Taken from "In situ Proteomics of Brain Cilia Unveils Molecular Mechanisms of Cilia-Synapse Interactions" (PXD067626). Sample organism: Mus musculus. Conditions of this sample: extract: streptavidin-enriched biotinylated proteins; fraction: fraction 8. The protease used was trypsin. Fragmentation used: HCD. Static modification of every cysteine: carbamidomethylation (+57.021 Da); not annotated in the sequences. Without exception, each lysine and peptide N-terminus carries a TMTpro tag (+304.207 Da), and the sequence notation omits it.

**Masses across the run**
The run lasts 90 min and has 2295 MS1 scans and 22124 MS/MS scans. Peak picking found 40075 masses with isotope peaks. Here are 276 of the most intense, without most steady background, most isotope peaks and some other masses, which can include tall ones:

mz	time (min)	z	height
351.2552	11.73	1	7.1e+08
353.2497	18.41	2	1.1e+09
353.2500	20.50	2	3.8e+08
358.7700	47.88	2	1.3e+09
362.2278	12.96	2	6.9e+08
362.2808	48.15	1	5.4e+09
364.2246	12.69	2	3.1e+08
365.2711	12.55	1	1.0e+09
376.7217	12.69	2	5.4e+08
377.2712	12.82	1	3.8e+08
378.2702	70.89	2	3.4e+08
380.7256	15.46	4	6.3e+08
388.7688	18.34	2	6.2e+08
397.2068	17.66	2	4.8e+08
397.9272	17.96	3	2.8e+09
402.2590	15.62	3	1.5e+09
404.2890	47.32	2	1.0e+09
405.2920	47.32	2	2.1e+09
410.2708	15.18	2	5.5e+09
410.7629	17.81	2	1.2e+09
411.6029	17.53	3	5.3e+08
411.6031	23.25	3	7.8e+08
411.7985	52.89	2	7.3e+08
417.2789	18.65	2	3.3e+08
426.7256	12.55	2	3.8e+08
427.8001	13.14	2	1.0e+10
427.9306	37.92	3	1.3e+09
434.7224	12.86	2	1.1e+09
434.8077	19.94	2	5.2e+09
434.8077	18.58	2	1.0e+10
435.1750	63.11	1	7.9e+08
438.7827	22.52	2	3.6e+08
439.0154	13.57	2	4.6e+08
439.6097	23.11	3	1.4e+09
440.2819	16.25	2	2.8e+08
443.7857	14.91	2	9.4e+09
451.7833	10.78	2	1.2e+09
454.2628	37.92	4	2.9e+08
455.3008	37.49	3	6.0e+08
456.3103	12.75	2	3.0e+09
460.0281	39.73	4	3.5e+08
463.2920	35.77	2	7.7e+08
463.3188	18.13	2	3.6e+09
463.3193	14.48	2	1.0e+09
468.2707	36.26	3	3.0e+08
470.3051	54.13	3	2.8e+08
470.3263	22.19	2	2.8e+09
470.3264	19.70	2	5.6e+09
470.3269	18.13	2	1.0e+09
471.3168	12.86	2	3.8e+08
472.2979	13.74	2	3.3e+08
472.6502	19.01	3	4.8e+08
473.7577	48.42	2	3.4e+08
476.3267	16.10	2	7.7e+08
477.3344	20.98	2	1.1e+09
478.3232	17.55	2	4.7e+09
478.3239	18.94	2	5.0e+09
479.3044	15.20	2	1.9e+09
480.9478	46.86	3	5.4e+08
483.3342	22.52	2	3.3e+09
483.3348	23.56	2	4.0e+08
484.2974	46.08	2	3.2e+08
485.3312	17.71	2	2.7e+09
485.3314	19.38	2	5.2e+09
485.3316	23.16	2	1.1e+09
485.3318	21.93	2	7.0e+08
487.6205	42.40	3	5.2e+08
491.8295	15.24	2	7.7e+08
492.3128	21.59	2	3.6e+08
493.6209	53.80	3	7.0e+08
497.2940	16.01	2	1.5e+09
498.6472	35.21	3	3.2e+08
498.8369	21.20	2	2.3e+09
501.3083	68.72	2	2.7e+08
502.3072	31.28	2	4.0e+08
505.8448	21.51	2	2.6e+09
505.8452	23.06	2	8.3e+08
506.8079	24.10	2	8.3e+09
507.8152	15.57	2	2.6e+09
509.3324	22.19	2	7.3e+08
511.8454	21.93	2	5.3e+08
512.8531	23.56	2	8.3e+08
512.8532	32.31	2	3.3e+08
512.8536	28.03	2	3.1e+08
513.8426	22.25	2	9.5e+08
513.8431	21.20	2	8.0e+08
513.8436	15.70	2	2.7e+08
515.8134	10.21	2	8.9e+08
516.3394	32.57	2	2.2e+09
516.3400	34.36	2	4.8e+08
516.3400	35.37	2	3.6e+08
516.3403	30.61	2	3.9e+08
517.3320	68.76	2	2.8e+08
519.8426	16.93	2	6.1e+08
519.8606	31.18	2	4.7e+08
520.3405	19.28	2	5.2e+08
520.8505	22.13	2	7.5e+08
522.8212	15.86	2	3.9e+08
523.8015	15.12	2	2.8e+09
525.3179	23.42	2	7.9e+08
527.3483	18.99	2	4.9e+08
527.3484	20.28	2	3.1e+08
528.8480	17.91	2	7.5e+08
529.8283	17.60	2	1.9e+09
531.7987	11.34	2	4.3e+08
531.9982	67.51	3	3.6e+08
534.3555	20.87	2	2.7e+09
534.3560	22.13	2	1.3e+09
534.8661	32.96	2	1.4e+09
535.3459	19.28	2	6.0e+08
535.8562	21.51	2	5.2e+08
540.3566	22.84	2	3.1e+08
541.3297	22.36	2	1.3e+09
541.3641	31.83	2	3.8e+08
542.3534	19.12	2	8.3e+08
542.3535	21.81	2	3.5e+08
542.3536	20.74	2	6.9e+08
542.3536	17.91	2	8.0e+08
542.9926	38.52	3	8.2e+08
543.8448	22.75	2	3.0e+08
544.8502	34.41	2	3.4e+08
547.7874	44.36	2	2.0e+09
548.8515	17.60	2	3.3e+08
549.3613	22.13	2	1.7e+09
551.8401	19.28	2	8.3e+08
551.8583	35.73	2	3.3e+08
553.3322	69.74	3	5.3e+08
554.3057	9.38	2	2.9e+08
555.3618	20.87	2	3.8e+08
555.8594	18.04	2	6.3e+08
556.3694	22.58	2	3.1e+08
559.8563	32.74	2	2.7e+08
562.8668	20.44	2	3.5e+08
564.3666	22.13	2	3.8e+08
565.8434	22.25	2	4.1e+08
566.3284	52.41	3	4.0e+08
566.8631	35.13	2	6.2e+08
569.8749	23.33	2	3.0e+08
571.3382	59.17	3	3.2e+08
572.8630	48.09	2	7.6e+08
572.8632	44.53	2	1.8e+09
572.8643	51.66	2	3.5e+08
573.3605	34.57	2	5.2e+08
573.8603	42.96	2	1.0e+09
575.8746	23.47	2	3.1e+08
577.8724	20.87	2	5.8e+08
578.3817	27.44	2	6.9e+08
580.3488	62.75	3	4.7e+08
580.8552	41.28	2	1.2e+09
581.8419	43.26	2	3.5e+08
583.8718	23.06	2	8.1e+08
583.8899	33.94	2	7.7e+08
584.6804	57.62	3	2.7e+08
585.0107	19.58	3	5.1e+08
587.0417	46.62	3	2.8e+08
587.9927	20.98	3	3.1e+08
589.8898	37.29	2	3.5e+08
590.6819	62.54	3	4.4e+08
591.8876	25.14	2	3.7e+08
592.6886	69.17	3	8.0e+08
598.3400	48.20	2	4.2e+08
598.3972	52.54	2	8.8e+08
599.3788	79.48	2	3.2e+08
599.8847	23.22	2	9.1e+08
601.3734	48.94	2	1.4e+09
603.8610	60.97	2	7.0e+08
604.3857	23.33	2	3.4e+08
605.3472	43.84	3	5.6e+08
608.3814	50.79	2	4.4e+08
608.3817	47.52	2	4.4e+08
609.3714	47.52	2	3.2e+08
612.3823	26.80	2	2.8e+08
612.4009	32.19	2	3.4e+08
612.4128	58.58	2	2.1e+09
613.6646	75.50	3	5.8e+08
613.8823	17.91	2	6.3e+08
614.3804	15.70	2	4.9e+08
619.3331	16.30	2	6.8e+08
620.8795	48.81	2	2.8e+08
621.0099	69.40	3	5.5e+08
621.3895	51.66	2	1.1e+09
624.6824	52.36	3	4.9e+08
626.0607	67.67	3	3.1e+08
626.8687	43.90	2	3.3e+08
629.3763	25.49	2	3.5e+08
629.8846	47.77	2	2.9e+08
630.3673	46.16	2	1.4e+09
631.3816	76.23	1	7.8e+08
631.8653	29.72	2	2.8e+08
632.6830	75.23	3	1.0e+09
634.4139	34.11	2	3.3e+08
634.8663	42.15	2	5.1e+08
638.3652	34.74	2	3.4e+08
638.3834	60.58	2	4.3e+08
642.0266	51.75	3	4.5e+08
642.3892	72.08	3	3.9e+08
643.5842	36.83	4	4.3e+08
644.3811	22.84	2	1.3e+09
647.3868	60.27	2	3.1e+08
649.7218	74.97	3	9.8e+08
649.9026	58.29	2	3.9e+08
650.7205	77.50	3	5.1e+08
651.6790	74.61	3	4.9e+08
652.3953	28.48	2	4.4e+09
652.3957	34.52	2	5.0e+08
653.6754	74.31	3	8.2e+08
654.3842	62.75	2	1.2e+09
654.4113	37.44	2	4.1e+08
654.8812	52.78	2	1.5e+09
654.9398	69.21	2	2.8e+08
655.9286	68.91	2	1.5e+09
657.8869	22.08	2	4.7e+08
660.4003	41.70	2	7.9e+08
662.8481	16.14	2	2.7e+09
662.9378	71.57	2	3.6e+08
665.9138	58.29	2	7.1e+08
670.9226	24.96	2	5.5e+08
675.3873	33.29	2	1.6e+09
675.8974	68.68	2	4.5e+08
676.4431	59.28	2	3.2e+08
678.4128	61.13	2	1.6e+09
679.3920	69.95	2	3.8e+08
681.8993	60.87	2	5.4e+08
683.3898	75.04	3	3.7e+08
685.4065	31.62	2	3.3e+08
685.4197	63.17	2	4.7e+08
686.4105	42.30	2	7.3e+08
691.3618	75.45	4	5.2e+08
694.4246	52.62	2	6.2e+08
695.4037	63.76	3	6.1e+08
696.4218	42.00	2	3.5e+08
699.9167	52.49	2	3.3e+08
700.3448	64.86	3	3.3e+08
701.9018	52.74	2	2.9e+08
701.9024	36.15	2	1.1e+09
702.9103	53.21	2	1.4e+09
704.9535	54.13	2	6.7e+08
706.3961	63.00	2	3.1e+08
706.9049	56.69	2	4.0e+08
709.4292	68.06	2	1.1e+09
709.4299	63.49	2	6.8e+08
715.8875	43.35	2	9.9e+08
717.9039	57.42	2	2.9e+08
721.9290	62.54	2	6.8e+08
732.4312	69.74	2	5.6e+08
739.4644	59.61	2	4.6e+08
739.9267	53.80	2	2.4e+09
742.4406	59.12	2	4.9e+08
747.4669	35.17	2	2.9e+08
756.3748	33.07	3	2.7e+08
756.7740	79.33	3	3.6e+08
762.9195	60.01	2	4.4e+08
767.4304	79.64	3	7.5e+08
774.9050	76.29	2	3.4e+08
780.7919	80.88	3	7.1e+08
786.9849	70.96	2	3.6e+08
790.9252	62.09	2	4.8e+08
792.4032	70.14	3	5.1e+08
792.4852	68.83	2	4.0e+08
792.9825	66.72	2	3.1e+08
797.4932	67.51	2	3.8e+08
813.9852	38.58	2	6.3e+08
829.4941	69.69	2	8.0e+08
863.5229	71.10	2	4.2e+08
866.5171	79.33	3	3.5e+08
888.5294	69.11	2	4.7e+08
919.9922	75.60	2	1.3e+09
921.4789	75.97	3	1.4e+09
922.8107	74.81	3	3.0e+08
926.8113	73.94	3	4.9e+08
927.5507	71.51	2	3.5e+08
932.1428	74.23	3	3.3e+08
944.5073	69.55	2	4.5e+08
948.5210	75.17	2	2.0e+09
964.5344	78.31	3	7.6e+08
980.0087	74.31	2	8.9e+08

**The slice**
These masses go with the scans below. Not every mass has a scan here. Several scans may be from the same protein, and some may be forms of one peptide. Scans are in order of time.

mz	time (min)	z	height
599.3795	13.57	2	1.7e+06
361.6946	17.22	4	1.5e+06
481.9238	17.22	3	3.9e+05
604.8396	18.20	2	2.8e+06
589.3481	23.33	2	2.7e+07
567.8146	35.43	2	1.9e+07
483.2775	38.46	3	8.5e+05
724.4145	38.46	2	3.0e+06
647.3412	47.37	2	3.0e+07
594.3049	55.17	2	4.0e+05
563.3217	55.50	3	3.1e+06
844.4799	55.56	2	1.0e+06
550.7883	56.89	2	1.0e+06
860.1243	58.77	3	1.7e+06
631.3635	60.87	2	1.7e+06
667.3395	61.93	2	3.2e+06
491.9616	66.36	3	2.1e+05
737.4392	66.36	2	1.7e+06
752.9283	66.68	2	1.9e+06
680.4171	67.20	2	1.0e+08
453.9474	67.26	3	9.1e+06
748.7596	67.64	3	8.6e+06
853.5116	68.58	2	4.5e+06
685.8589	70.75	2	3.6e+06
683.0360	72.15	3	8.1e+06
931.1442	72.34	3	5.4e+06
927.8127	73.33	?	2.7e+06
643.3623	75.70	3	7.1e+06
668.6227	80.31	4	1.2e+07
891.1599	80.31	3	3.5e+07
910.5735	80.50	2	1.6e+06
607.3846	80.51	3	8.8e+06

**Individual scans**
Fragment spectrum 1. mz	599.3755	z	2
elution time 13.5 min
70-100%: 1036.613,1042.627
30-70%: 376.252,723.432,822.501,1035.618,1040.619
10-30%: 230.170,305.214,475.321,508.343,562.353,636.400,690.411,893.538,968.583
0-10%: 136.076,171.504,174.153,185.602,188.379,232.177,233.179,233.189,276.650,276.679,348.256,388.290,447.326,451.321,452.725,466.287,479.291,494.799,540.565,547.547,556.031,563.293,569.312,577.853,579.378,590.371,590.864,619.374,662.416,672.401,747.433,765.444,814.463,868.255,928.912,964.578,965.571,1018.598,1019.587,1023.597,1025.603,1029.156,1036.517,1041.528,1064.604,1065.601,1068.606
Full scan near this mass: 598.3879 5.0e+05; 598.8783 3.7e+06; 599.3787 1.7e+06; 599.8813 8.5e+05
Peak identities:
y5: 723.432
b2: 475.321
y2: 508.343
b5: 690.411
b3: 562.353
y4: 636.400
tag ion: 305.214
parent-NH3^2: 590.864
parent-H2O^2: 590.371
y1: 451.321
b6: 747.433
a2: 447.326
b4: 619.374
a5: 662.416
b5-H2O: 672.401
y3: 579.378
Potential peptides: {"GLSGAGK": "high, 98%"}

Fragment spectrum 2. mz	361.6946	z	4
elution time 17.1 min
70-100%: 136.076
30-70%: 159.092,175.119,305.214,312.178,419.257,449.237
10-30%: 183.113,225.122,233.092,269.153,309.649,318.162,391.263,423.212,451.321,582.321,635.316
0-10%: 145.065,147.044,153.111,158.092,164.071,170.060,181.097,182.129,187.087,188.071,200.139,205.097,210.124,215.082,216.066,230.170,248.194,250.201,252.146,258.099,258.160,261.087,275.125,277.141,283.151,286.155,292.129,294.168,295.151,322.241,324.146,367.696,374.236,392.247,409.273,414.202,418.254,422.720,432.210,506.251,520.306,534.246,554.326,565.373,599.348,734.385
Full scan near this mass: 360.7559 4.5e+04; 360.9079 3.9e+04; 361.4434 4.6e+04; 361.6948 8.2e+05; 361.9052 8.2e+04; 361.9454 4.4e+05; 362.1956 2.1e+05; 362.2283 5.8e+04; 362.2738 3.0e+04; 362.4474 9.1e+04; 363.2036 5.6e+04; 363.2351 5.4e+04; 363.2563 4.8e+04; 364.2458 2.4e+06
Peak identities:
Imm-Y: 136.076
b1: 419.257
y3: 449.237
y1: 175.119
tag ion: 305.214
y2: 312.178
Imm-W: 159.092
y4: 635.316
y6-NH3^2: 423.212
y3^2: 225.122
b2: 582.321
y4^2: 318.162
a1: 391.263
y4-NH3^2: 309.649
y5^2: 367.696
VW-CO internal: 258.160
WH internal: 324.146
y5: 734.385
HH internal: 275.125
y2-NH3: 295.151
YQ internal: 292.129
y2-H2O: 294.168
y1-NH3: 158.092
y3-NH3: 432.210
a2: 554.326
VW internal: 286.155
Potential peptides: {"NYQVWHHR": "high, 99%"}

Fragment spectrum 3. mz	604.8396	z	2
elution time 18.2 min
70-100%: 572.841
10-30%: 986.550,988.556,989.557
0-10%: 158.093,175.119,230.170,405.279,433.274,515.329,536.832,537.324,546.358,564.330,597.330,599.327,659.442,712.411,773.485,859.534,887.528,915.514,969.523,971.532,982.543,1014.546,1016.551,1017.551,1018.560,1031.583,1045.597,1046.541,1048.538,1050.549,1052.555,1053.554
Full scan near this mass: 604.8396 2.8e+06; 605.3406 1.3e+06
Peak identities:
parent-CH4SO^2: 572.841
b2: 546.358
y1: 175.119
b1: 433.274
b3: 659.442
b4: 773.485
a5: 859.534
b5: 887.528
y6-CH4SO: 712.411
y1-NH3: 158.093
b6-H2O iso2: 1018.560
b6-H2O iso1: 1017.551
b6-H2O: 1016.551
y5-CH4SO: 599.327
a1: 405.279
Potential peptides: {"QLLNNM[+15.9949]R": "fairly high, 90%"}

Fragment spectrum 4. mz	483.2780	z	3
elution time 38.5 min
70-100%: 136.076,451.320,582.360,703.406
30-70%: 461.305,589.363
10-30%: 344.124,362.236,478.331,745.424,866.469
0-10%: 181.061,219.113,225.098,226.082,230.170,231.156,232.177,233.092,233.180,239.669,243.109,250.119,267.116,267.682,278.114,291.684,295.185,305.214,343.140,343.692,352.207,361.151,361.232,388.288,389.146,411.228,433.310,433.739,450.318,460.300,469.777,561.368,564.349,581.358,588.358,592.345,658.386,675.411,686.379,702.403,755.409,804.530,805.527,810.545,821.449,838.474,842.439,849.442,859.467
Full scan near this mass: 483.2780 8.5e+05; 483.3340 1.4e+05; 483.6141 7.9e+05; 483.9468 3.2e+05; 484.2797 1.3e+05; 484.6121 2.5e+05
Peak identities:
Imm-Y: 136.076
y1: 451.320
b4: 703.406
y2: 582.360
b2: 461.305
b3: 589.363
b1: 362.236
b5: 866.469
y3: 745.424
a2: 433.310
NY-CO internal: 250.119
a4: 675.411
y4: 859.467
tag ion: 305.214
a5: 838.474
b4-NH3: 686.379
QN internal: 243.109
b5-NH3: 849.442
a3: 561.368
y4-NH3: 842.439
y2^2: 291.684
y2-H2O: 564.349
NY internal: 278.114
Potential peptides: {"GVQNYMK": "high, 99%"}

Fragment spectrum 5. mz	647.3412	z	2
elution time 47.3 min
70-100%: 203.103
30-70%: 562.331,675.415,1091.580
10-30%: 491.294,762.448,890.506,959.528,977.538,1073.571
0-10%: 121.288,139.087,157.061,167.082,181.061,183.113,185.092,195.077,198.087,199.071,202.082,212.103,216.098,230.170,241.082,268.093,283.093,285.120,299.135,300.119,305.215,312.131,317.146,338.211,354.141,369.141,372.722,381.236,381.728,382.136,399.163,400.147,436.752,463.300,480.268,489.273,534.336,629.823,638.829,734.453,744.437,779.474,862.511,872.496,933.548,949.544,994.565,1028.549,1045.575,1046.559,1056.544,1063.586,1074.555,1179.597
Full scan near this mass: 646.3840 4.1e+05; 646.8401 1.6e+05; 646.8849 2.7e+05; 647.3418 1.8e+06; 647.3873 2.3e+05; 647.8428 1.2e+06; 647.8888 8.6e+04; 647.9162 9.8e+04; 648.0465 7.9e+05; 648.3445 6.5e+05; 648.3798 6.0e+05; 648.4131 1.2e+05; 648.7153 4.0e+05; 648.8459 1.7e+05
Peak identities:
y2: 203.103
b3: 675.415
b7: 1091.580
b2: 562.331
b4: 762.448
b1: 491.294
b6: 977.538
b5: 890.506
b6-H2O: 959.528
b7-H2O: 1073.571
b4-H2O: 744.437
a7: 1063.586
SQ internal: 216.098
b5-H2O: 872.496
b7-NH3: 1074.555
y2-H2O: 185.092
a1: 463.300
SQ-H2O internal: 198.087
y3: 317.146
a6: 949.544
a5: 862.511
y3-NH3: 300.119
tag ion: 305.215
y3-H2O: 299.135
parent-NH3^2: 638.829
a4: 734.453
SN internal: 202.082
a2: 534.336
NP internal: 212.103
Potential peptides: {"WALSQSNPS": "high, 99%"}

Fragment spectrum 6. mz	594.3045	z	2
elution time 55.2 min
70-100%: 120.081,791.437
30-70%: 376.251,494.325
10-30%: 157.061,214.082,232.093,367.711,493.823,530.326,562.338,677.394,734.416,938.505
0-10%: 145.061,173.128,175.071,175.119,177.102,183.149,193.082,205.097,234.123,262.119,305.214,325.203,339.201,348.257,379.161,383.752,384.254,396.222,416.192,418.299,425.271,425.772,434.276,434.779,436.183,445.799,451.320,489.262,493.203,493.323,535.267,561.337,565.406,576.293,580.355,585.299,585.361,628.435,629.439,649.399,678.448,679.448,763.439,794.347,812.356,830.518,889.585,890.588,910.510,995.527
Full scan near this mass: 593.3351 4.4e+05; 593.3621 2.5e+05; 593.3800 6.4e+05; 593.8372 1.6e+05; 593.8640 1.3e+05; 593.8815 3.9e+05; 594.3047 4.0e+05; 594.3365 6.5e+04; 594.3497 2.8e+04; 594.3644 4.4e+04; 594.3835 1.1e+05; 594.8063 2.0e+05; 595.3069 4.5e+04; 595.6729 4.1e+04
Peak identities:
Imm-F: 120.081
b6: 791.437
b1: 376.251
b3: 530.326
b4: 677.394
b5: 734.416
b7: 938.505
y3-H2O: 232.093
b8: 995.527
a7: 910.510
y2: 193.082
GF internal: 205.097
a4: 649.399
a1: 348.257
GS internal: 145.061
y2-H2O: 175.071
GF-CO internal: 177.102
y9: 812.356
GFG internal: 262.119
parent-H2O^2: 585.299
tag ion: 305.214
y9-H2O: 794.347
a6: 763.439
PGFGG internal: 416.192
y4-H2O: 379.161
y5-H2O: 436.183
y6-H2O: 493.203
Potential peptides: {"APGFGGFGSS": "high, 99%"}

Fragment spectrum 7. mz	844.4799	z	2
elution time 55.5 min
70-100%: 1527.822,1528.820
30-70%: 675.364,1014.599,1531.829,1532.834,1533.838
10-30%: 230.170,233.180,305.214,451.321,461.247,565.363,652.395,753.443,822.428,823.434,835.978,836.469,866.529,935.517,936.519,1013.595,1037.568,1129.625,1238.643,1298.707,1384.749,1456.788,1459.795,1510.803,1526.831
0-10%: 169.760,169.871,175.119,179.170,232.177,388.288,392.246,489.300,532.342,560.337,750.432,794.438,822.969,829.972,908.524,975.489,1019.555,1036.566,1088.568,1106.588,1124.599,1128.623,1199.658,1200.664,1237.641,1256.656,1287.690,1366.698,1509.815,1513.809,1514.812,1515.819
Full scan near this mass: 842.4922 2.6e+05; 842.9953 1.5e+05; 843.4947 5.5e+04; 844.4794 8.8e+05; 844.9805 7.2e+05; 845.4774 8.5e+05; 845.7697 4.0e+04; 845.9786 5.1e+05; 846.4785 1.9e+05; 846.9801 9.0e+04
Peak identities:
b4: 675.364
y4: 753.443
tag ion: 305.214
y3: 652.395
y1: 451.321
b6: 935.517
b5 iso1: 823.434
y6: 1013.595
b5: 822.428
y2: 565.363
y5: 866.529
b2: 489.300
b3: 560.337
y7: 1128.623
b7: 1036.566
b9: 1237.641
y8: 1199.658
a5: 794.438
a3: 532.342
Potential peptides: {"PSADFLTSNK": "high, 99%"}

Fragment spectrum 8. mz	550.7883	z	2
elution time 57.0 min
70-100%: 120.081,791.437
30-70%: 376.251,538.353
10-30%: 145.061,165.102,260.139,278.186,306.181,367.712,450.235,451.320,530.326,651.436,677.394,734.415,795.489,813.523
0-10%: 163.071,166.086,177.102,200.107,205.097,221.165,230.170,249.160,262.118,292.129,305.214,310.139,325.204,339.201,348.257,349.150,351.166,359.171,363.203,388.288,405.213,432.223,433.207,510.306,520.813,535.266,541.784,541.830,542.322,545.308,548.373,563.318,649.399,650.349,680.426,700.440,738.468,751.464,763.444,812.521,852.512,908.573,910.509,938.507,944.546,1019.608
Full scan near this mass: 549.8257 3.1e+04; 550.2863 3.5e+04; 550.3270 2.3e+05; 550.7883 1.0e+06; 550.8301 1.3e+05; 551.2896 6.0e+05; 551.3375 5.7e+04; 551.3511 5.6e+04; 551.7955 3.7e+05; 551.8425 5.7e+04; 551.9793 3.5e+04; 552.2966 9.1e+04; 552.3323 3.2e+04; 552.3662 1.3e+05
Against scan 6, the neutral mass is about 87.03 Da lighter. Shared peaks include scan 6's b1, b3, b4, b5, b6 and b7.
Peak identities:
Imm-F: 120.081
b6: 791.437
b1: 376.251
b3: 530.326
b4: 677.394
y2-H2O: 145.061
b5: 734.415
GF-CO internal: 177.102
GF internal: 205.097
y3-H2O: 292.129
a1: 348.257
tag ion: 305.214
a4: 649.399
b7: 938.507
a7: 910.509
y2: 163.071
a6: 763.444
parent-H2O^2: 541.784
GFG internal: 262.118
y3: 310.139
PGFG internal: 359.171
y4-H2O: 349.150
Potential peptides: {"APGFGGFGS": "high, 99%"}

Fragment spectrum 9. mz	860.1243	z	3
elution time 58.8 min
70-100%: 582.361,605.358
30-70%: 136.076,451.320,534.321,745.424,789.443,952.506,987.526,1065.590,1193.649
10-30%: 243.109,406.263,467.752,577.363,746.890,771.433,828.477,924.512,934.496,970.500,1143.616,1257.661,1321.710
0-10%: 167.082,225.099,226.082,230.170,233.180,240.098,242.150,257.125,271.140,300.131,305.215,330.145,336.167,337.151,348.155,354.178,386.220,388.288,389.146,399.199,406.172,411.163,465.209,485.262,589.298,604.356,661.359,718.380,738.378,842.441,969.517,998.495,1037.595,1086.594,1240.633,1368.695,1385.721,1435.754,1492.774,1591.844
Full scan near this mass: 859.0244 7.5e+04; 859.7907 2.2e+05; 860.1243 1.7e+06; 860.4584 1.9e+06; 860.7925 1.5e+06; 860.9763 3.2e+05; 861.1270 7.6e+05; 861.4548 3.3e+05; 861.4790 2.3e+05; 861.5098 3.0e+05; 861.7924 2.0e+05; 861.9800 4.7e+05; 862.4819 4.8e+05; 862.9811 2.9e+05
Relative to scan 4, the neutral mass is about 1130.54 Da heavier. The peaks in common include that scan's y1, y2 and y3. Shifted by that mass: scan 4's b1 to 1492.774 (b11 here), b2 to 1591.844 (b12 here).
Peak identities:
b3: 605.358
y2: 582.361
b6: 952.506
y1: 451.320
b7: 1065.590
Imm-Y: 136.076
y3: 745.424
y5: 987.526
b8: 1193.649
b5: 789.443
b2: 534.321
y5-NH3: 970.500
b5-H2O: 771.433
y7: 1143.616
a6: 924.512
b6-H2O: 934.496
QN internal: 243.109
b1: 406.263
y8: 1257.661
b9: 1321.710
a3: 577.363
tag ion: 305.215
LQ internal: 242.150
QQ internal: 257.125
y4-NH3: 842.441
QNG internal: 300.131
QNY internal: 406.172
a7: 1037.595
PSY-H2O internal: 330.145
b11: 1492.774
b10: 1435.754
b12: 1591.844
y6: 1086.594
PSYLQ internal: 589.298
NGV internal: 271.140
y9-NH3: 1368.695
y8-NH3: 1240.633
QNGV internal: 399.199
PSY internal: 348.155
y9: 1385.721
Potential peptides: {"TQAPSYLQQNGVQNYMK": "high, 99%"}

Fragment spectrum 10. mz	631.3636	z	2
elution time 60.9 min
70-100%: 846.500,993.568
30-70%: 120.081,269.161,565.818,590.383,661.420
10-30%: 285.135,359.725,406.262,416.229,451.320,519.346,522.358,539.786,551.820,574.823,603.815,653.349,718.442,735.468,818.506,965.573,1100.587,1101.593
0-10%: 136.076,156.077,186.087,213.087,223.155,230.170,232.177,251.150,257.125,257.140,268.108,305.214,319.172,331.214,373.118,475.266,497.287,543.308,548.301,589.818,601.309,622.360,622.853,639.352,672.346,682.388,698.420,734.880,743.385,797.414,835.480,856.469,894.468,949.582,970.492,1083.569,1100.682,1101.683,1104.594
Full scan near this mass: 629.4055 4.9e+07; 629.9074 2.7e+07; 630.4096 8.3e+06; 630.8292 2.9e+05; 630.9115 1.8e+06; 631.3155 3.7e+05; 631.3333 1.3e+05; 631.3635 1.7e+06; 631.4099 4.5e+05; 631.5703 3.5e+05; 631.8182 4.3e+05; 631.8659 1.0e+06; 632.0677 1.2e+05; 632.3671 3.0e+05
Peak identities:
b6: 846.500
b7: 993.568
y2: 269.161
b3: 590.383
b4: 661.420
Imm-F: 120.081
b8^2: 565.818
b5: 718.442
a7: 965.573
FH internal: 285.135
a6: 818.506
b2: 519.346
b1: 406.262
y3: 416.229
FH-CO internal: 257.140
parent-H2O^2: 622.360
y2-H2O: 251.150
GQ internal: 186.087
y5: 601.309
y6: 672.346
y7: 743.385
parent-NH3^2: 622.853
AGQ internal: 257.125
tag ion: 305.214
y8: 856.469
Potential peptides: {"TLAAGQFHI": "high, 99%"}

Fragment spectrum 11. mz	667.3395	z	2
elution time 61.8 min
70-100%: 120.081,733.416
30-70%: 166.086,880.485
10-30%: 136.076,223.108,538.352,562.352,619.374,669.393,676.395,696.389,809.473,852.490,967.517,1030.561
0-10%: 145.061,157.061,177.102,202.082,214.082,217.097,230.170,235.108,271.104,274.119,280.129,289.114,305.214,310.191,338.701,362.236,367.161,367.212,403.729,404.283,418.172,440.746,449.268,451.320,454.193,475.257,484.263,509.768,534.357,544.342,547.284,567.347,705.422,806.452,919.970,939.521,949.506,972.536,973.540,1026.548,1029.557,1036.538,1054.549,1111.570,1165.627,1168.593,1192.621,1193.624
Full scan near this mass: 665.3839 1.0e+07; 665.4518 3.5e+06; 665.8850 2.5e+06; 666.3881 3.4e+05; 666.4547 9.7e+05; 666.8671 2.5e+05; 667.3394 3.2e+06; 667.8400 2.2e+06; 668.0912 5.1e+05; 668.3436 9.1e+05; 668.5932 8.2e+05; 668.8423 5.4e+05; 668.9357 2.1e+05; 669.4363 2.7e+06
Peak identities:
Imm-F: 120.081
b6: 733.416
b7: 880.485
y1: 166.086
y2: 223.108
b8: 967.517
a7: 852.490
b5: 676.395
b3: 562.352
b4: 619.374
b2: 449.268
y3: 280.129
b8-H2O: 949.506
SGG internal: 202.082
b9: 1054.549
b9-H2O: 1036.538
y4: 367.161
a9: 1026.548
SSGG internal: 289.114
a8: 939.521
FS-H2O internal: 217.097
a3: 534.357
tag ion: 305.214
b11: 1168.593
SG internal: 145.061
b10: 1111.570
b3-H2O: 544.342
y5: 454.193
b1: 362.236
a6: 705.422
FS internal: 235.108
Potential peptides: {"GSLGGGFSSGGF": "high, 99%"}

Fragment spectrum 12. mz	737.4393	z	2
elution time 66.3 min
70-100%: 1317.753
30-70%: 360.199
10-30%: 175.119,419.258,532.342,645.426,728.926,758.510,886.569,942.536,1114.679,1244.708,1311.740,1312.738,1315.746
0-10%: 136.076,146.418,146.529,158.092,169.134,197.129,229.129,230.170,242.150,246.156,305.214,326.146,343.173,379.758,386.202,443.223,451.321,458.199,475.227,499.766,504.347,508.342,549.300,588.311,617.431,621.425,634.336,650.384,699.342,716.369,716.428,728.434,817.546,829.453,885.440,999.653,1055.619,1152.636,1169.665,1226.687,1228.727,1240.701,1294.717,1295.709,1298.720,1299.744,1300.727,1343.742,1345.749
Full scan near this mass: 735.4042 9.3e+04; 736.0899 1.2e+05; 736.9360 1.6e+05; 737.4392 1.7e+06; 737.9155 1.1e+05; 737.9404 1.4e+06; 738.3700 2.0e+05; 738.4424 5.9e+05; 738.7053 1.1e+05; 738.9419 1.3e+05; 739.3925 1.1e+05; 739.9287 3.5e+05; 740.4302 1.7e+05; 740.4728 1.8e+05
Peak identities:
y3: 360.199
b3: 645.426
b7: 1114.679
b1: 419.258
b4: 758.510
parent-NH3^2: 728.926
y8: 942.536
y1: 175.119
b2: 532.342
b5: 886.569
y9: 1055.619
y7: 829.453
y6: 716.369
b6: 999.653
y1-NH3: 158.092
y3-NH3: 343.173
a2: 504.347
tag ion: 305.214
y4: 475.227
y5: 588.311
parent-H2O^2: 728.434
y2: 246.156
y4-NH3: 458.199
b8: 1228.727
LQ internal: 242.150
y2-NH3: 229.129
y6-NH3: 699.342
a3: 617.431
Potential peptides: {"NILLQIDNAR": "fairly high, 95%", "NIILQIDNAR": "very low, 5%"}
The sequence fits with Ile and with Leu.

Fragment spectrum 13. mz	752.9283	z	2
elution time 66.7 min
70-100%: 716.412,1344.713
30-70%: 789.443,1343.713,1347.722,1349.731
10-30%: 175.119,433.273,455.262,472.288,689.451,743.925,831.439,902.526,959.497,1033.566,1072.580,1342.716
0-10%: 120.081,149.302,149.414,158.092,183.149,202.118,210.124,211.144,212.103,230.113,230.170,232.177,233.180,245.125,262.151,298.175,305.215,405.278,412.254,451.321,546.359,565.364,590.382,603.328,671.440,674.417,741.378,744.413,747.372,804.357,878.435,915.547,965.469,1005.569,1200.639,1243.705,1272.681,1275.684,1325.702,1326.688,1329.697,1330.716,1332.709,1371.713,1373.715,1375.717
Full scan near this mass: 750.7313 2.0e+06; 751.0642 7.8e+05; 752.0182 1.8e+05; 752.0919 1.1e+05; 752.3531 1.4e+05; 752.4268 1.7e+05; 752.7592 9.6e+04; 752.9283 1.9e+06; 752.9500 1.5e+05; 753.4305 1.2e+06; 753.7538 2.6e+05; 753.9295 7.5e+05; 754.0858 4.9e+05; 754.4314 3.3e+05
Peak identities:
y6: 716.412
b4: 789.443
b6: 1033.566
y9: 1072.580
b5: 902.526
y1: 175.119
b1: 433.273
y4: 472.288
y8: 959.497
y4-NH3: 455.262
parent-H2O^2: 743.925
y7: 831.439
parent-NH3^2: 744.413
PI-CO internal: 183.149
b2: 546.359
y5: 603.328
tag ion: 305.215
b3: 674.417
a1: 405.278
PI internal: 211.144
y2-NH3: 245.125
y2: 262.151
a6: 1005.569
PIS internal: 298.175
y1-NH3: 158.092
b8: 1243.705
Potential peptides: {"QLQDLMPISR": "high, 99%"}

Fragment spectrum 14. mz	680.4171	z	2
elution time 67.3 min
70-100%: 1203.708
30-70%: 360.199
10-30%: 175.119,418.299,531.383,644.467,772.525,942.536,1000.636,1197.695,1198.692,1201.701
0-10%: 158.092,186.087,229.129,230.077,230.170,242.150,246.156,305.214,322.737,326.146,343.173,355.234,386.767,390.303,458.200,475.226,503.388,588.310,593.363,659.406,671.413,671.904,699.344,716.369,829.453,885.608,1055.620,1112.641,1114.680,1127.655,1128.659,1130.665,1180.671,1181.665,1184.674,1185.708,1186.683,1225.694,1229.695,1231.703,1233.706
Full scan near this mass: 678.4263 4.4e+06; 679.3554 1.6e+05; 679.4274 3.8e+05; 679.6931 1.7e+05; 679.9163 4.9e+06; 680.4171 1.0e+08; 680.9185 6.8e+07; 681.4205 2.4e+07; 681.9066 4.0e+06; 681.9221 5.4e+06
Compared with scan 12, the neutral mass is about 114.04 Da lighter. The peaks in common include scan 12's y1, y2, y3, y4, y5, y6, y7 and y8. Shifted by that mass: scan 12's b2 to 418.299 (b1 here), b3 to 531.383 (b2 here), b4 to 644.467 (b3 here), b5 to 772.525 (b4 here), b6 to 885.608 (b5 here).
Peak identities:
y3: 360.199
y8: 942.536
b1: 418.299
b6: 1000.636
b4: 772.525
b2: 531.383
y1: 175.119
b3: 644.467
y7: 829.453
a1: 390.303
y6: 716.369
b5: 885.608
b8: 1185.708
y3-NH3: 343.173
parent-NH3^2: 671.904
y1-NH3: 158.092
tag ion: 305.214
y5: 588.310
b7: 1114.680
parent-H2O^2: 671.413
y2: 246.156
y4: 475.226
y2-NH3: 229.129
LLQ internal: 355.234
y4-NH3: 458.200
LQ internal: 242.150
DN internal: 230.077
NA internal: 186.087
y6-NH3: 699.344
a2: 503.388
Potential peptides: {"ILLQIDNAR": "fairly high, 95%", "IILQIDNAR": "very low, 5%"}
The sequence fits with Ile and with Leu.

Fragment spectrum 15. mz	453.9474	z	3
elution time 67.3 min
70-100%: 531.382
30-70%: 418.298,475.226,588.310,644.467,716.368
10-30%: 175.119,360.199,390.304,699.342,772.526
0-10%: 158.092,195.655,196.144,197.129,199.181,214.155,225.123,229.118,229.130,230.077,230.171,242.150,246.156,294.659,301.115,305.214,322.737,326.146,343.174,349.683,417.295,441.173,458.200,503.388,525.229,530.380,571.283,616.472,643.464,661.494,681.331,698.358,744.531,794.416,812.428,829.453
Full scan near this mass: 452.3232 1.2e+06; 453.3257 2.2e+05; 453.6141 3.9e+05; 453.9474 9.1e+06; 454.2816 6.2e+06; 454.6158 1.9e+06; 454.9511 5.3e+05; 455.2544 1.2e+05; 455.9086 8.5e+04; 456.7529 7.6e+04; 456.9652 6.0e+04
The same neutral mass as scan 14, in a different charge state and at about the same time. Recurring here: scan 14's b4, y1, y2, y3, y4, y5, y6 and y7.
Peak identities:
b2: 531.382
b1: 418.298
y5: 588.310
y4: 475.226
y6: 716.368
b3: 644.467
y3: 360.199
y6-NH3: 699.342
b4: 772.526
y1: 175.119
a1: 390.304
y6-H2O^2: 349.683
tag ion: 305.214
y4-NH3: 458.200
y6-H2O: 698.358
y7: 829.453
y2: 246.156
y1-NH3: 158.092
LQ internal: 242.150
a2: 503.388
y3-NH3: 343.174
a3: 616.472
y2-NH3: 229.130
DN internal: 230.077
y5-NH3: 571.283
LQ-CO internal: 214.155
a4: 744.531
DNA internal: 301.115
ID internal: 229.118
y5^2: 294.659
y7-NH3: 812.428
Potential peptides: {"ILLQIDNAR": "fairly high, 95%", "IILQIDNAR": "very low, 5%"}
The sequence fits with Ile and with Leu.

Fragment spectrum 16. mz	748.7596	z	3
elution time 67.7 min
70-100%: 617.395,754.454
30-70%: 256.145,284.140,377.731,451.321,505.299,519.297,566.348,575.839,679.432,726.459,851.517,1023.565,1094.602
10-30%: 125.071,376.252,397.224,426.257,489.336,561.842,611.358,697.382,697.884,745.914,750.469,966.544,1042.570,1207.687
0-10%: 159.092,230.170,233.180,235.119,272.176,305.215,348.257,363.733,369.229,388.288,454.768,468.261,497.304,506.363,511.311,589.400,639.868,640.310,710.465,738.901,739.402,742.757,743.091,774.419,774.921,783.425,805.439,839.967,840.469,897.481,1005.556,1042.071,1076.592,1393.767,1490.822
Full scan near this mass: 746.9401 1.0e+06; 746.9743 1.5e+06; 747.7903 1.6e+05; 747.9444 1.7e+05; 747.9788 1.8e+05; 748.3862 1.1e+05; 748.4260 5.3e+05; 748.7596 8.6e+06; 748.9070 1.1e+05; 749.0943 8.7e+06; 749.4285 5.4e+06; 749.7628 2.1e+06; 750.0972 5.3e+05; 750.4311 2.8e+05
Peak identities:
b4: 754.454
b3: 617.395
y8: 1094.602
PW internal: 284.140
y7: 1023.565
y1: 451.321
b6^2: 519.297
b4^2: 377.731
y2: 566.348
b7^2: 575.839
y3: 679.432
a4: 726.459
PW-CO internal: 256.145
y9: 1207.687
y4: 750.469
b8^2: 611.358
b2: 489.336
b10^2 iso1: 697.884
b10^2: 697.382
b1: 376.252
y11^2: 745.914
PWI internal: 397.224
y6: 966.544
b5^2: 426.257
y11: 1490.822
b12^2: 783.425
parent-NH3^3: 743.091
HP internal: 235.119
b11-H2O^2 iso1: 739.402
a3: 589.400
b10: 1393.767
tag ion: 305.215
b12-H2O^2 iso1: 774.921
PWIA internal: 468.261
PWIAGD internal: 640.310
b11-H2O^2: 738.901
b12-H2O^2: 774.419
Imm-W: 159.092
b9^2: 639.868
b14^2: 897.481
y8-H2O: 1076.592
b13^2 iso1: 840.469
parent-H2O^3: 742.757
y7-H2O: 1005.556
b13^2: 839.967
a1: 348.257
y12-H2O^2: 805.439
Potential peptides: {"ALQHPWIAGDTALDK": "high, 99%"}

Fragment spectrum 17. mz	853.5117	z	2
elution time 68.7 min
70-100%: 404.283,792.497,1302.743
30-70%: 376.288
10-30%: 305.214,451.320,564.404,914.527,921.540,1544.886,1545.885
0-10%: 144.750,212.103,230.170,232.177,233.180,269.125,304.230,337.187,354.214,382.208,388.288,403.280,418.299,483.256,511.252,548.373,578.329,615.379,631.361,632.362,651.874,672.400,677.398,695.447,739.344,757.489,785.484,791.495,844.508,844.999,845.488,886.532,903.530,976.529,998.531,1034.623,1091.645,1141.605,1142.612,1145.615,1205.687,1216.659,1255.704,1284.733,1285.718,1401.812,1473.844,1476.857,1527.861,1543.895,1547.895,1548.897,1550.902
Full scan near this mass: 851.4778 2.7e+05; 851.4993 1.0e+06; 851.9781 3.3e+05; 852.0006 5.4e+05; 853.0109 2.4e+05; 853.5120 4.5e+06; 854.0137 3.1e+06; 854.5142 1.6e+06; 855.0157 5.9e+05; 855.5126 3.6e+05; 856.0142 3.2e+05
Peak identities:
b1: 404.283
y9: 1302.743
y4: 792.497
a1: 376.288
y1: 451.320
tag ion: 305.214
b6: 914.527
y5: 921.540
y2: 564.404
y5-H2O: 903.530
b5: 785.484
y7: 1091.645
b8: 1142.612
y9^2: 651.874
parent-NH3^2: 844.999
PNGIE internal: 511.252
y9-NH3: 1285.718
PNG internal: 269.125
b9: 1255.704
b4: 672.400
y9-H2O: 1284.733
parent-H2O^2: 844.508
a5: 757.489
y8: 1205.687
b3: 615.379
PNGI internal: 382.208
y3: 695.447
PN internal: 212.103
y6: 1034.623
a6: 886.532
Potential peptides: {"VPNGIEPMLK": "high, 99%"}

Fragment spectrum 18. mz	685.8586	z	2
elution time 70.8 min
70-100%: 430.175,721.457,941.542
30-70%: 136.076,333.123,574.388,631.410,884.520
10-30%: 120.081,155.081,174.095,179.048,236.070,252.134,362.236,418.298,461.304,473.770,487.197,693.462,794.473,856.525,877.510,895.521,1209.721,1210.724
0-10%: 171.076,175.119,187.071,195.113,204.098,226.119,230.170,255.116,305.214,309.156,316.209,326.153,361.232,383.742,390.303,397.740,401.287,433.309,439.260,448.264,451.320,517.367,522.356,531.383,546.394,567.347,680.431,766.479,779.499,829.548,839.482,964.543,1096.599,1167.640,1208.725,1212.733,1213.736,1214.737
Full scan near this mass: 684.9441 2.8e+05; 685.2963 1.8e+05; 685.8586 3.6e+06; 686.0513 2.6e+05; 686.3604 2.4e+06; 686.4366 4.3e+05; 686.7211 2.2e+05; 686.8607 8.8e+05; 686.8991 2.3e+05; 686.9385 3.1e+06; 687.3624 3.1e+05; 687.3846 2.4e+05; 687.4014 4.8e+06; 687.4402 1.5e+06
Peak identities:
y4: 430.175
b6: 941.542
b4: 721.457
Imm-Y: 136.076
b3: 574.388
y3: 333.123
b5: 884.520
b2: 461.304
y5: 487.197
a4: 693.462
Imm-F: 120.081
a5: 856.525
y1: 179.048
GP internal: 155.081
b1: 362.236
y2: 236.070
GPP internal: 252.134
a2: 433.309
tag ion: 305.214
GPPG internal: 309.156
a3: 546.394
PP internal: 195.113
Potential peptides: {"GVLFYGPPGC": "high, 99%"}

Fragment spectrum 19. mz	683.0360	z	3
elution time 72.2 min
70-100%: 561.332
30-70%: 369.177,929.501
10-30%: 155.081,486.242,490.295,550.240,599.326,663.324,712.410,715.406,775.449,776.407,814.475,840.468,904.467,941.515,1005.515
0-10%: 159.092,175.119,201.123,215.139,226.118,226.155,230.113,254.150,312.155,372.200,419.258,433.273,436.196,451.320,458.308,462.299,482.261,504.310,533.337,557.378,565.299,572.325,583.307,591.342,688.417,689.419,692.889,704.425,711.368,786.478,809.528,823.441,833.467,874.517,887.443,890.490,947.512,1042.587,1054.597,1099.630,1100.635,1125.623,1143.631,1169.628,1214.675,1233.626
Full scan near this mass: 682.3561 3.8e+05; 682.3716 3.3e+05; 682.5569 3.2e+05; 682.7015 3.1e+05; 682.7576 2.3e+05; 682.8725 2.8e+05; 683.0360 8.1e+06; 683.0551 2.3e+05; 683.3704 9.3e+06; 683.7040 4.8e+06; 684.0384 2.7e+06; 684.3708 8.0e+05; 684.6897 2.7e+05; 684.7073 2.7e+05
Peak identities:
b3: 561.332
PGVD internal: 369.177
b7: 929.501
b2: 490.295
y5: 663.324
y5-CH4SO: 599.326
y4: 550.240
b5: 715.406
y6-CH4SO: 712.410
b6: 814.475
y6: 776.407
y7-CH4SO: 840.468
y7: 904.467
y8: 1005.515
y4-CH4SO: 486.242
y8-CH4SO: 941.515
PG internal: 155.081
APG internal: 226.118
y1: 175.119
b1: 419.258
a3: 533.337
PGV internal: 254.150
b8: 1042.587
TQ internal: 230.113
y10-CH4SO: 1169.628
y7-NH3: 887.443
PGVDL internal: 482.261
y3: 436.196
b9: 1143.631
a2: 462.299
y3-CH4SO: 372.200
y9-CH4SO: 1054.597
b9-H2O: 1125.623
y10: 1233.626
a6: 786.478
LT internal: 215.139
PGVDLT internal: 583.307
Potential peptides: {"NAAPGVDLTQLLNNM[+15.9949]R": "high, 99%"}

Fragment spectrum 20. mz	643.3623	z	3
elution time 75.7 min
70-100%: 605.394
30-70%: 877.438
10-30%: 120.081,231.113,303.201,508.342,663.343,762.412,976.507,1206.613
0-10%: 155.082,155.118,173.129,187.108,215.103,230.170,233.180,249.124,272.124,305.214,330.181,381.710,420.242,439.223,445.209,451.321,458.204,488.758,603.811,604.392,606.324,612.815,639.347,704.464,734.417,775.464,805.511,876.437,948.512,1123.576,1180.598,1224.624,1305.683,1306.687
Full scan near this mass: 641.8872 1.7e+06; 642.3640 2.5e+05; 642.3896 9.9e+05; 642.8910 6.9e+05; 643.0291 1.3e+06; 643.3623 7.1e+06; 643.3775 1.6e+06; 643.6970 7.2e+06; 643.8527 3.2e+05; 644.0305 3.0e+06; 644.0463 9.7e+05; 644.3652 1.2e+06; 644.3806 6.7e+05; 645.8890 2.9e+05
Peak identities:
y3: 605.394
b5: 877.438
b6: 976.507
y3^2: 303.201
Imm-F: 120.081
b3: 663.343
y2: 508.342
b8-H2O: 1206.613
b4: 762.412
FT-H2O internal: 231.113
y1: 451.321
b1: 420.242
VD internal: 215.103
VD-CO internal: 187.108
b2: 606.324
b7: 1123.576
y4: 704.464
GVD internal: 272.124
b8: 1224.624
b9-H2O iso1: 1306.687
b9-H2O: 1305.683
FT internal: 249.124
a4: 734.417
y5: 805.511
tag ion: 305.214
a6: 948.512
WGVD internal: 458.204
PG internal: 155.082
Potential peptides: {"DWGVDVFTVPGK": "high, 99%"}

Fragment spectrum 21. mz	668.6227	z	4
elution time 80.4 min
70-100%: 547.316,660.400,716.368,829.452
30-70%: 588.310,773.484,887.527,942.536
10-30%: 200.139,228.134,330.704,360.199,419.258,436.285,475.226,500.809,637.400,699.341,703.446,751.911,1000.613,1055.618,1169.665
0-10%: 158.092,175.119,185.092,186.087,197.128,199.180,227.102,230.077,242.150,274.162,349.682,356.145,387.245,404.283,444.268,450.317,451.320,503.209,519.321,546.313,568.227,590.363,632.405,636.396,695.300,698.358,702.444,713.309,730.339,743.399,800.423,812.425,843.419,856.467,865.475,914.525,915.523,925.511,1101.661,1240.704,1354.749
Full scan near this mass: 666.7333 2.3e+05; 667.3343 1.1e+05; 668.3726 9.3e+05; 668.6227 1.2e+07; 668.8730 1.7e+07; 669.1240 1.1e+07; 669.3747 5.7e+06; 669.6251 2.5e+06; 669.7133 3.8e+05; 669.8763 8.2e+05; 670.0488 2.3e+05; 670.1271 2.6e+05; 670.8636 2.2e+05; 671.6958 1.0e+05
Compared with scan 12, the neutral mass is about 1197.60 Da heavier. The peaks in common include that scan's y1, y3, y4, y5, y6, y7, y8 and y9.
Peak identities:
b2: 547.316
y7: 829.452
y6: 716.368
b3: 660.400
y8: 942.536
y5: 588.310
b5: 887.527
b4: 773.484
y4: 475.226
y3: 360.199
LN internal: 228.134
y10: 1169.665
y9: 1055.618
b6: 1000.613
b1: 419.258
LN-CO internal: 200.139
y6-NH3: 699.341
y1: 175.119
b7: 1101.661
a2: 519.321
y6-H2O: 698.358
QI internal: 242.150
a3: 632.405
DN internal: 230.077
y6-H2O^2: 349.682
y12: 1354.749
y11: 1240.704
y1-NH3: 158.092
y8-NH3: 925.511
NA internal: 186.087
y7-NH3: 812.425
Potential peptides: {"NQILNLTTDNANILLQIDNAR": "high, 99%"}

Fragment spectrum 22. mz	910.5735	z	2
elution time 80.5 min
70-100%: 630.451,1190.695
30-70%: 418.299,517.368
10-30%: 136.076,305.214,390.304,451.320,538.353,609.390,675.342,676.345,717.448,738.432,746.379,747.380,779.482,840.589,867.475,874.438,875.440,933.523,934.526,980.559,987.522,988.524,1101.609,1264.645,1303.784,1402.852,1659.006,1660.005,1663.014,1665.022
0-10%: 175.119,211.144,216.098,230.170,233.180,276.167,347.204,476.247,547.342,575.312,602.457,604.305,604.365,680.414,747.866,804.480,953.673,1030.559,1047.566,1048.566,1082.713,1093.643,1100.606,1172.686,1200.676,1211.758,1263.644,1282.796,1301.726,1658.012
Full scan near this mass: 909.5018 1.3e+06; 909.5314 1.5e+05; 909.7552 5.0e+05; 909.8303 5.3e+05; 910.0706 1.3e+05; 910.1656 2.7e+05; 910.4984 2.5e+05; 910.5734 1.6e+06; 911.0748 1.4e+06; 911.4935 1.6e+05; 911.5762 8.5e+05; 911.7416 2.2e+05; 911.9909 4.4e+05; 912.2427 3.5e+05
Peak identities:
y8: 1190.695
b3: 630.451
b2: 517.368
b1: 418.299
y10: 1402.852
a1: 390.304
y9: 1303.784
y5: 867.475
y2: 538.353
y1: 451.320
tag ion: 305.214
y3: 609.390
y4: 738.432
y6: 980.559
b5: 840.589
a3: 602.457
b6: 953.673
b8: 1211.758
b7: 1082.713
b9: 1282.796
y7: 1093.643
IP internal: 211.144
y8-H2O: 1172.686
Potential peptides: {"IVIPLIEEASK": "high, 99%"}

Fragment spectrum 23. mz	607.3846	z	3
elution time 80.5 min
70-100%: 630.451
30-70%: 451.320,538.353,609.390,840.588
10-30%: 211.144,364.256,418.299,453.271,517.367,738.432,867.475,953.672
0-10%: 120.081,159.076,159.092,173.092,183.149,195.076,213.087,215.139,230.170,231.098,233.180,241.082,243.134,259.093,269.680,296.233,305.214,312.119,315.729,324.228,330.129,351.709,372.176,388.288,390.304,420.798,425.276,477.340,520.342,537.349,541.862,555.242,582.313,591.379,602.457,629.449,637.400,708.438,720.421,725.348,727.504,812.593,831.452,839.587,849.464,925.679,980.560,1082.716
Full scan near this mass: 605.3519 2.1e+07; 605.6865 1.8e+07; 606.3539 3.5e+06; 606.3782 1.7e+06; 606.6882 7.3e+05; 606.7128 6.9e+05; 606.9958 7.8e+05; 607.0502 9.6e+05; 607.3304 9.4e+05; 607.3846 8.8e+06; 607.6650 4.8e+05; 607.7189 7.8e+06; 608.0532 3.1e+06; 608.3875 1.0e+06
The same neutral mass as scan 22, at another charge and at about the same time. The peaks in common include that scan's b6, b7, y1, y2, y3, y4, y5 and y6.
Peak identities:
b3: 630.451
b5: 840.588
y2: 538.353
y1: 451.320
y3: 609.390
b2: 517.367
y4: 738.432
y5: 867.475
IP internal: 211.144
b1: 418.299
b6: 953.672
PLIE internal: 453.271
IE internal: 243.134
EE internal: 259.093
IP-CO internal: 183.149
EE-H2O internal: 241.082
IPL internal: 324.228
y5-H2O: 849.464
y4-H2O: 720.421
a5: 812.593
IEE internal: 372.176
tag ion: 305.214
IE-CO internal: 215.139
PLIEE internal: 582.313
y3-H2O: 591.379
y6: 980.560
b7: 1082.716
a1: 390.304
EE-CO internal: 231.098
b4: 727.504
a3: 602.457
y2^2: 269.680
EEA-H2O internal: 312.119
y2-H2O: 520.342
EEA internal: 330.129
AS internal: 159.076
a6: 925.679
Potential peptides: {"IVIPLIEEASK": "high, 99%"}

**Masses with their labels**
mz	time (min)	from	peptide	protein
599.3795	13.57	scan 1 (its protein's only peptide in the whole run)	GLSGAGK	Papss1 (or a close relative) (rests on one peptide)
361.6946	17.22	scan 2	NYQVWHHR	Fnta
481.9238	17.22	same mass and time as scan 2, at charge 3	NYQVWHHR	Fnta
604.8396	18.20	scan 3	QLLNNM[+15.9949]R	KRT10 of Homo sapiens (or a close relative), a contaminant
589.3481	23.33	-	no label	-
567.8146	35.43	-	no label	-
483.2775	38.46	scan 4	GVQNYMK	Cul5
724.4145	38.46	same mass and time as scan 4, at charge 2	GVQNYMK	Cul5
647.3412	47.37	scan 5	WALSQSNPS	Vcp
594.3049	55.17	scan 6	APGFGGFGSS	Arcn1
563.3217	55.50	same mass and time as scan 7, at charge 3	PSADFLTSNK	Dock9
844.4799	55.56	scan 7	PSADFLTSNK	Dock9
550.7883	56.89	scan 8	APGFGGFGS	Arcn1
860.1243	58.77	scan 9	TQAPSYLQQNGVQNYMK	Cul5
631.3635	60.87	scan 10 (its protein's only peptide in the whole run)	TLAAGQFHI	Ipo8 (rests on one peptide)
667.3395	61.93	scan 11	GSLGGGFSSGGF	KRT10 of Homo sapiens (or a close relative), a contaminant
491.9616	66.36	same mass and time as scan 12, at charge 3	NILLQIDNAR	KRT10 of Homo sapiens (or a close relative), a contaminant
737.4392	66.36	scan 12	NILLQIDNAR	KRT10 of Homo sapiens (or a close relative), a contaminant
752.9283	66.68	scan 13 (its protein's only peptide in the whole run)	QLQDLMPISR	Pla2g6 (or a close relative) (rests on one peptide)
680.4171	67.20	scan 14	ILLQIDNAR	KRT10 of Homo sapiens (or a close relative), a contaminant
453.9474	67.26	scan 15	ILLQIDNAR	KRT10 of Homo sapiens (or a close relative), a contaminant
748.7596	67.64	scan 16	ALQHPWIAGDTALDK	Camk1
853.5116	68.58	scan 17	VPNGIEPMLK	Cul5
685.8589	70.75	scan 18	GVLFYGPPGC	Vcp
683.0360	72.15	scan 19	NAAPGVDLTQLLNNM[+15.9949]R	KRT10 of Homo sapiens (or a close relative), a contaminant
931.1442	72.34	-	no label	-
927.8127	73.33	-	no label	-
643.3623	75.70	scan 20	DWGVDVFTVPGK	birA of Escherichia coli, a contaminant
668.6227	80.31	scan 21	NQILNLTTDNANILLQIDNAR	KRT10 of Homo sapiens (or a close relative), a contaminant
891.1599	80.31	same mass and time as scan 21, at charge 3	NQILNLTTDNANILLQIDNAR	KRT10 of Homo sapiens (or a close relative), a contaminant
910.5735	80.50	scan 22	IVIPLIEEASK	Pde1a
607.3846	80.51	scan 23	IVIPLIEEASK	Pde1a

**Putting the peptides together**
- Scans 3, 11, 12, 14, 15, 19 and 21: 6 peptides of Keratin, type I cytoskeletal 10 (KRT10, P13645, Homo sapiens), a common contaminant. These scans cover residues 41-52, 208-228 and 307-322 of its 584 residues. 1 of the peptides could also come from a close relative.
- Scans 4, 9 and 17: 3 peptides of Cullin-5 (Cul5, Q9D5V5). These scans cover residues 216-232 and 303-312 of its 780 residues.
- Scans 5 and 18: 2 peptides of Transitional endoplasmic reticulum ATPase (Vcp, Q01853). These scans cover residues 454-462 and 513-522 of its 806 residues.
- Scans 6 and 8: 2 peptides of Coatomer subunit delta (Arcn1, Q5XJY5). These scans cover residues 180-189 of its 511 residues.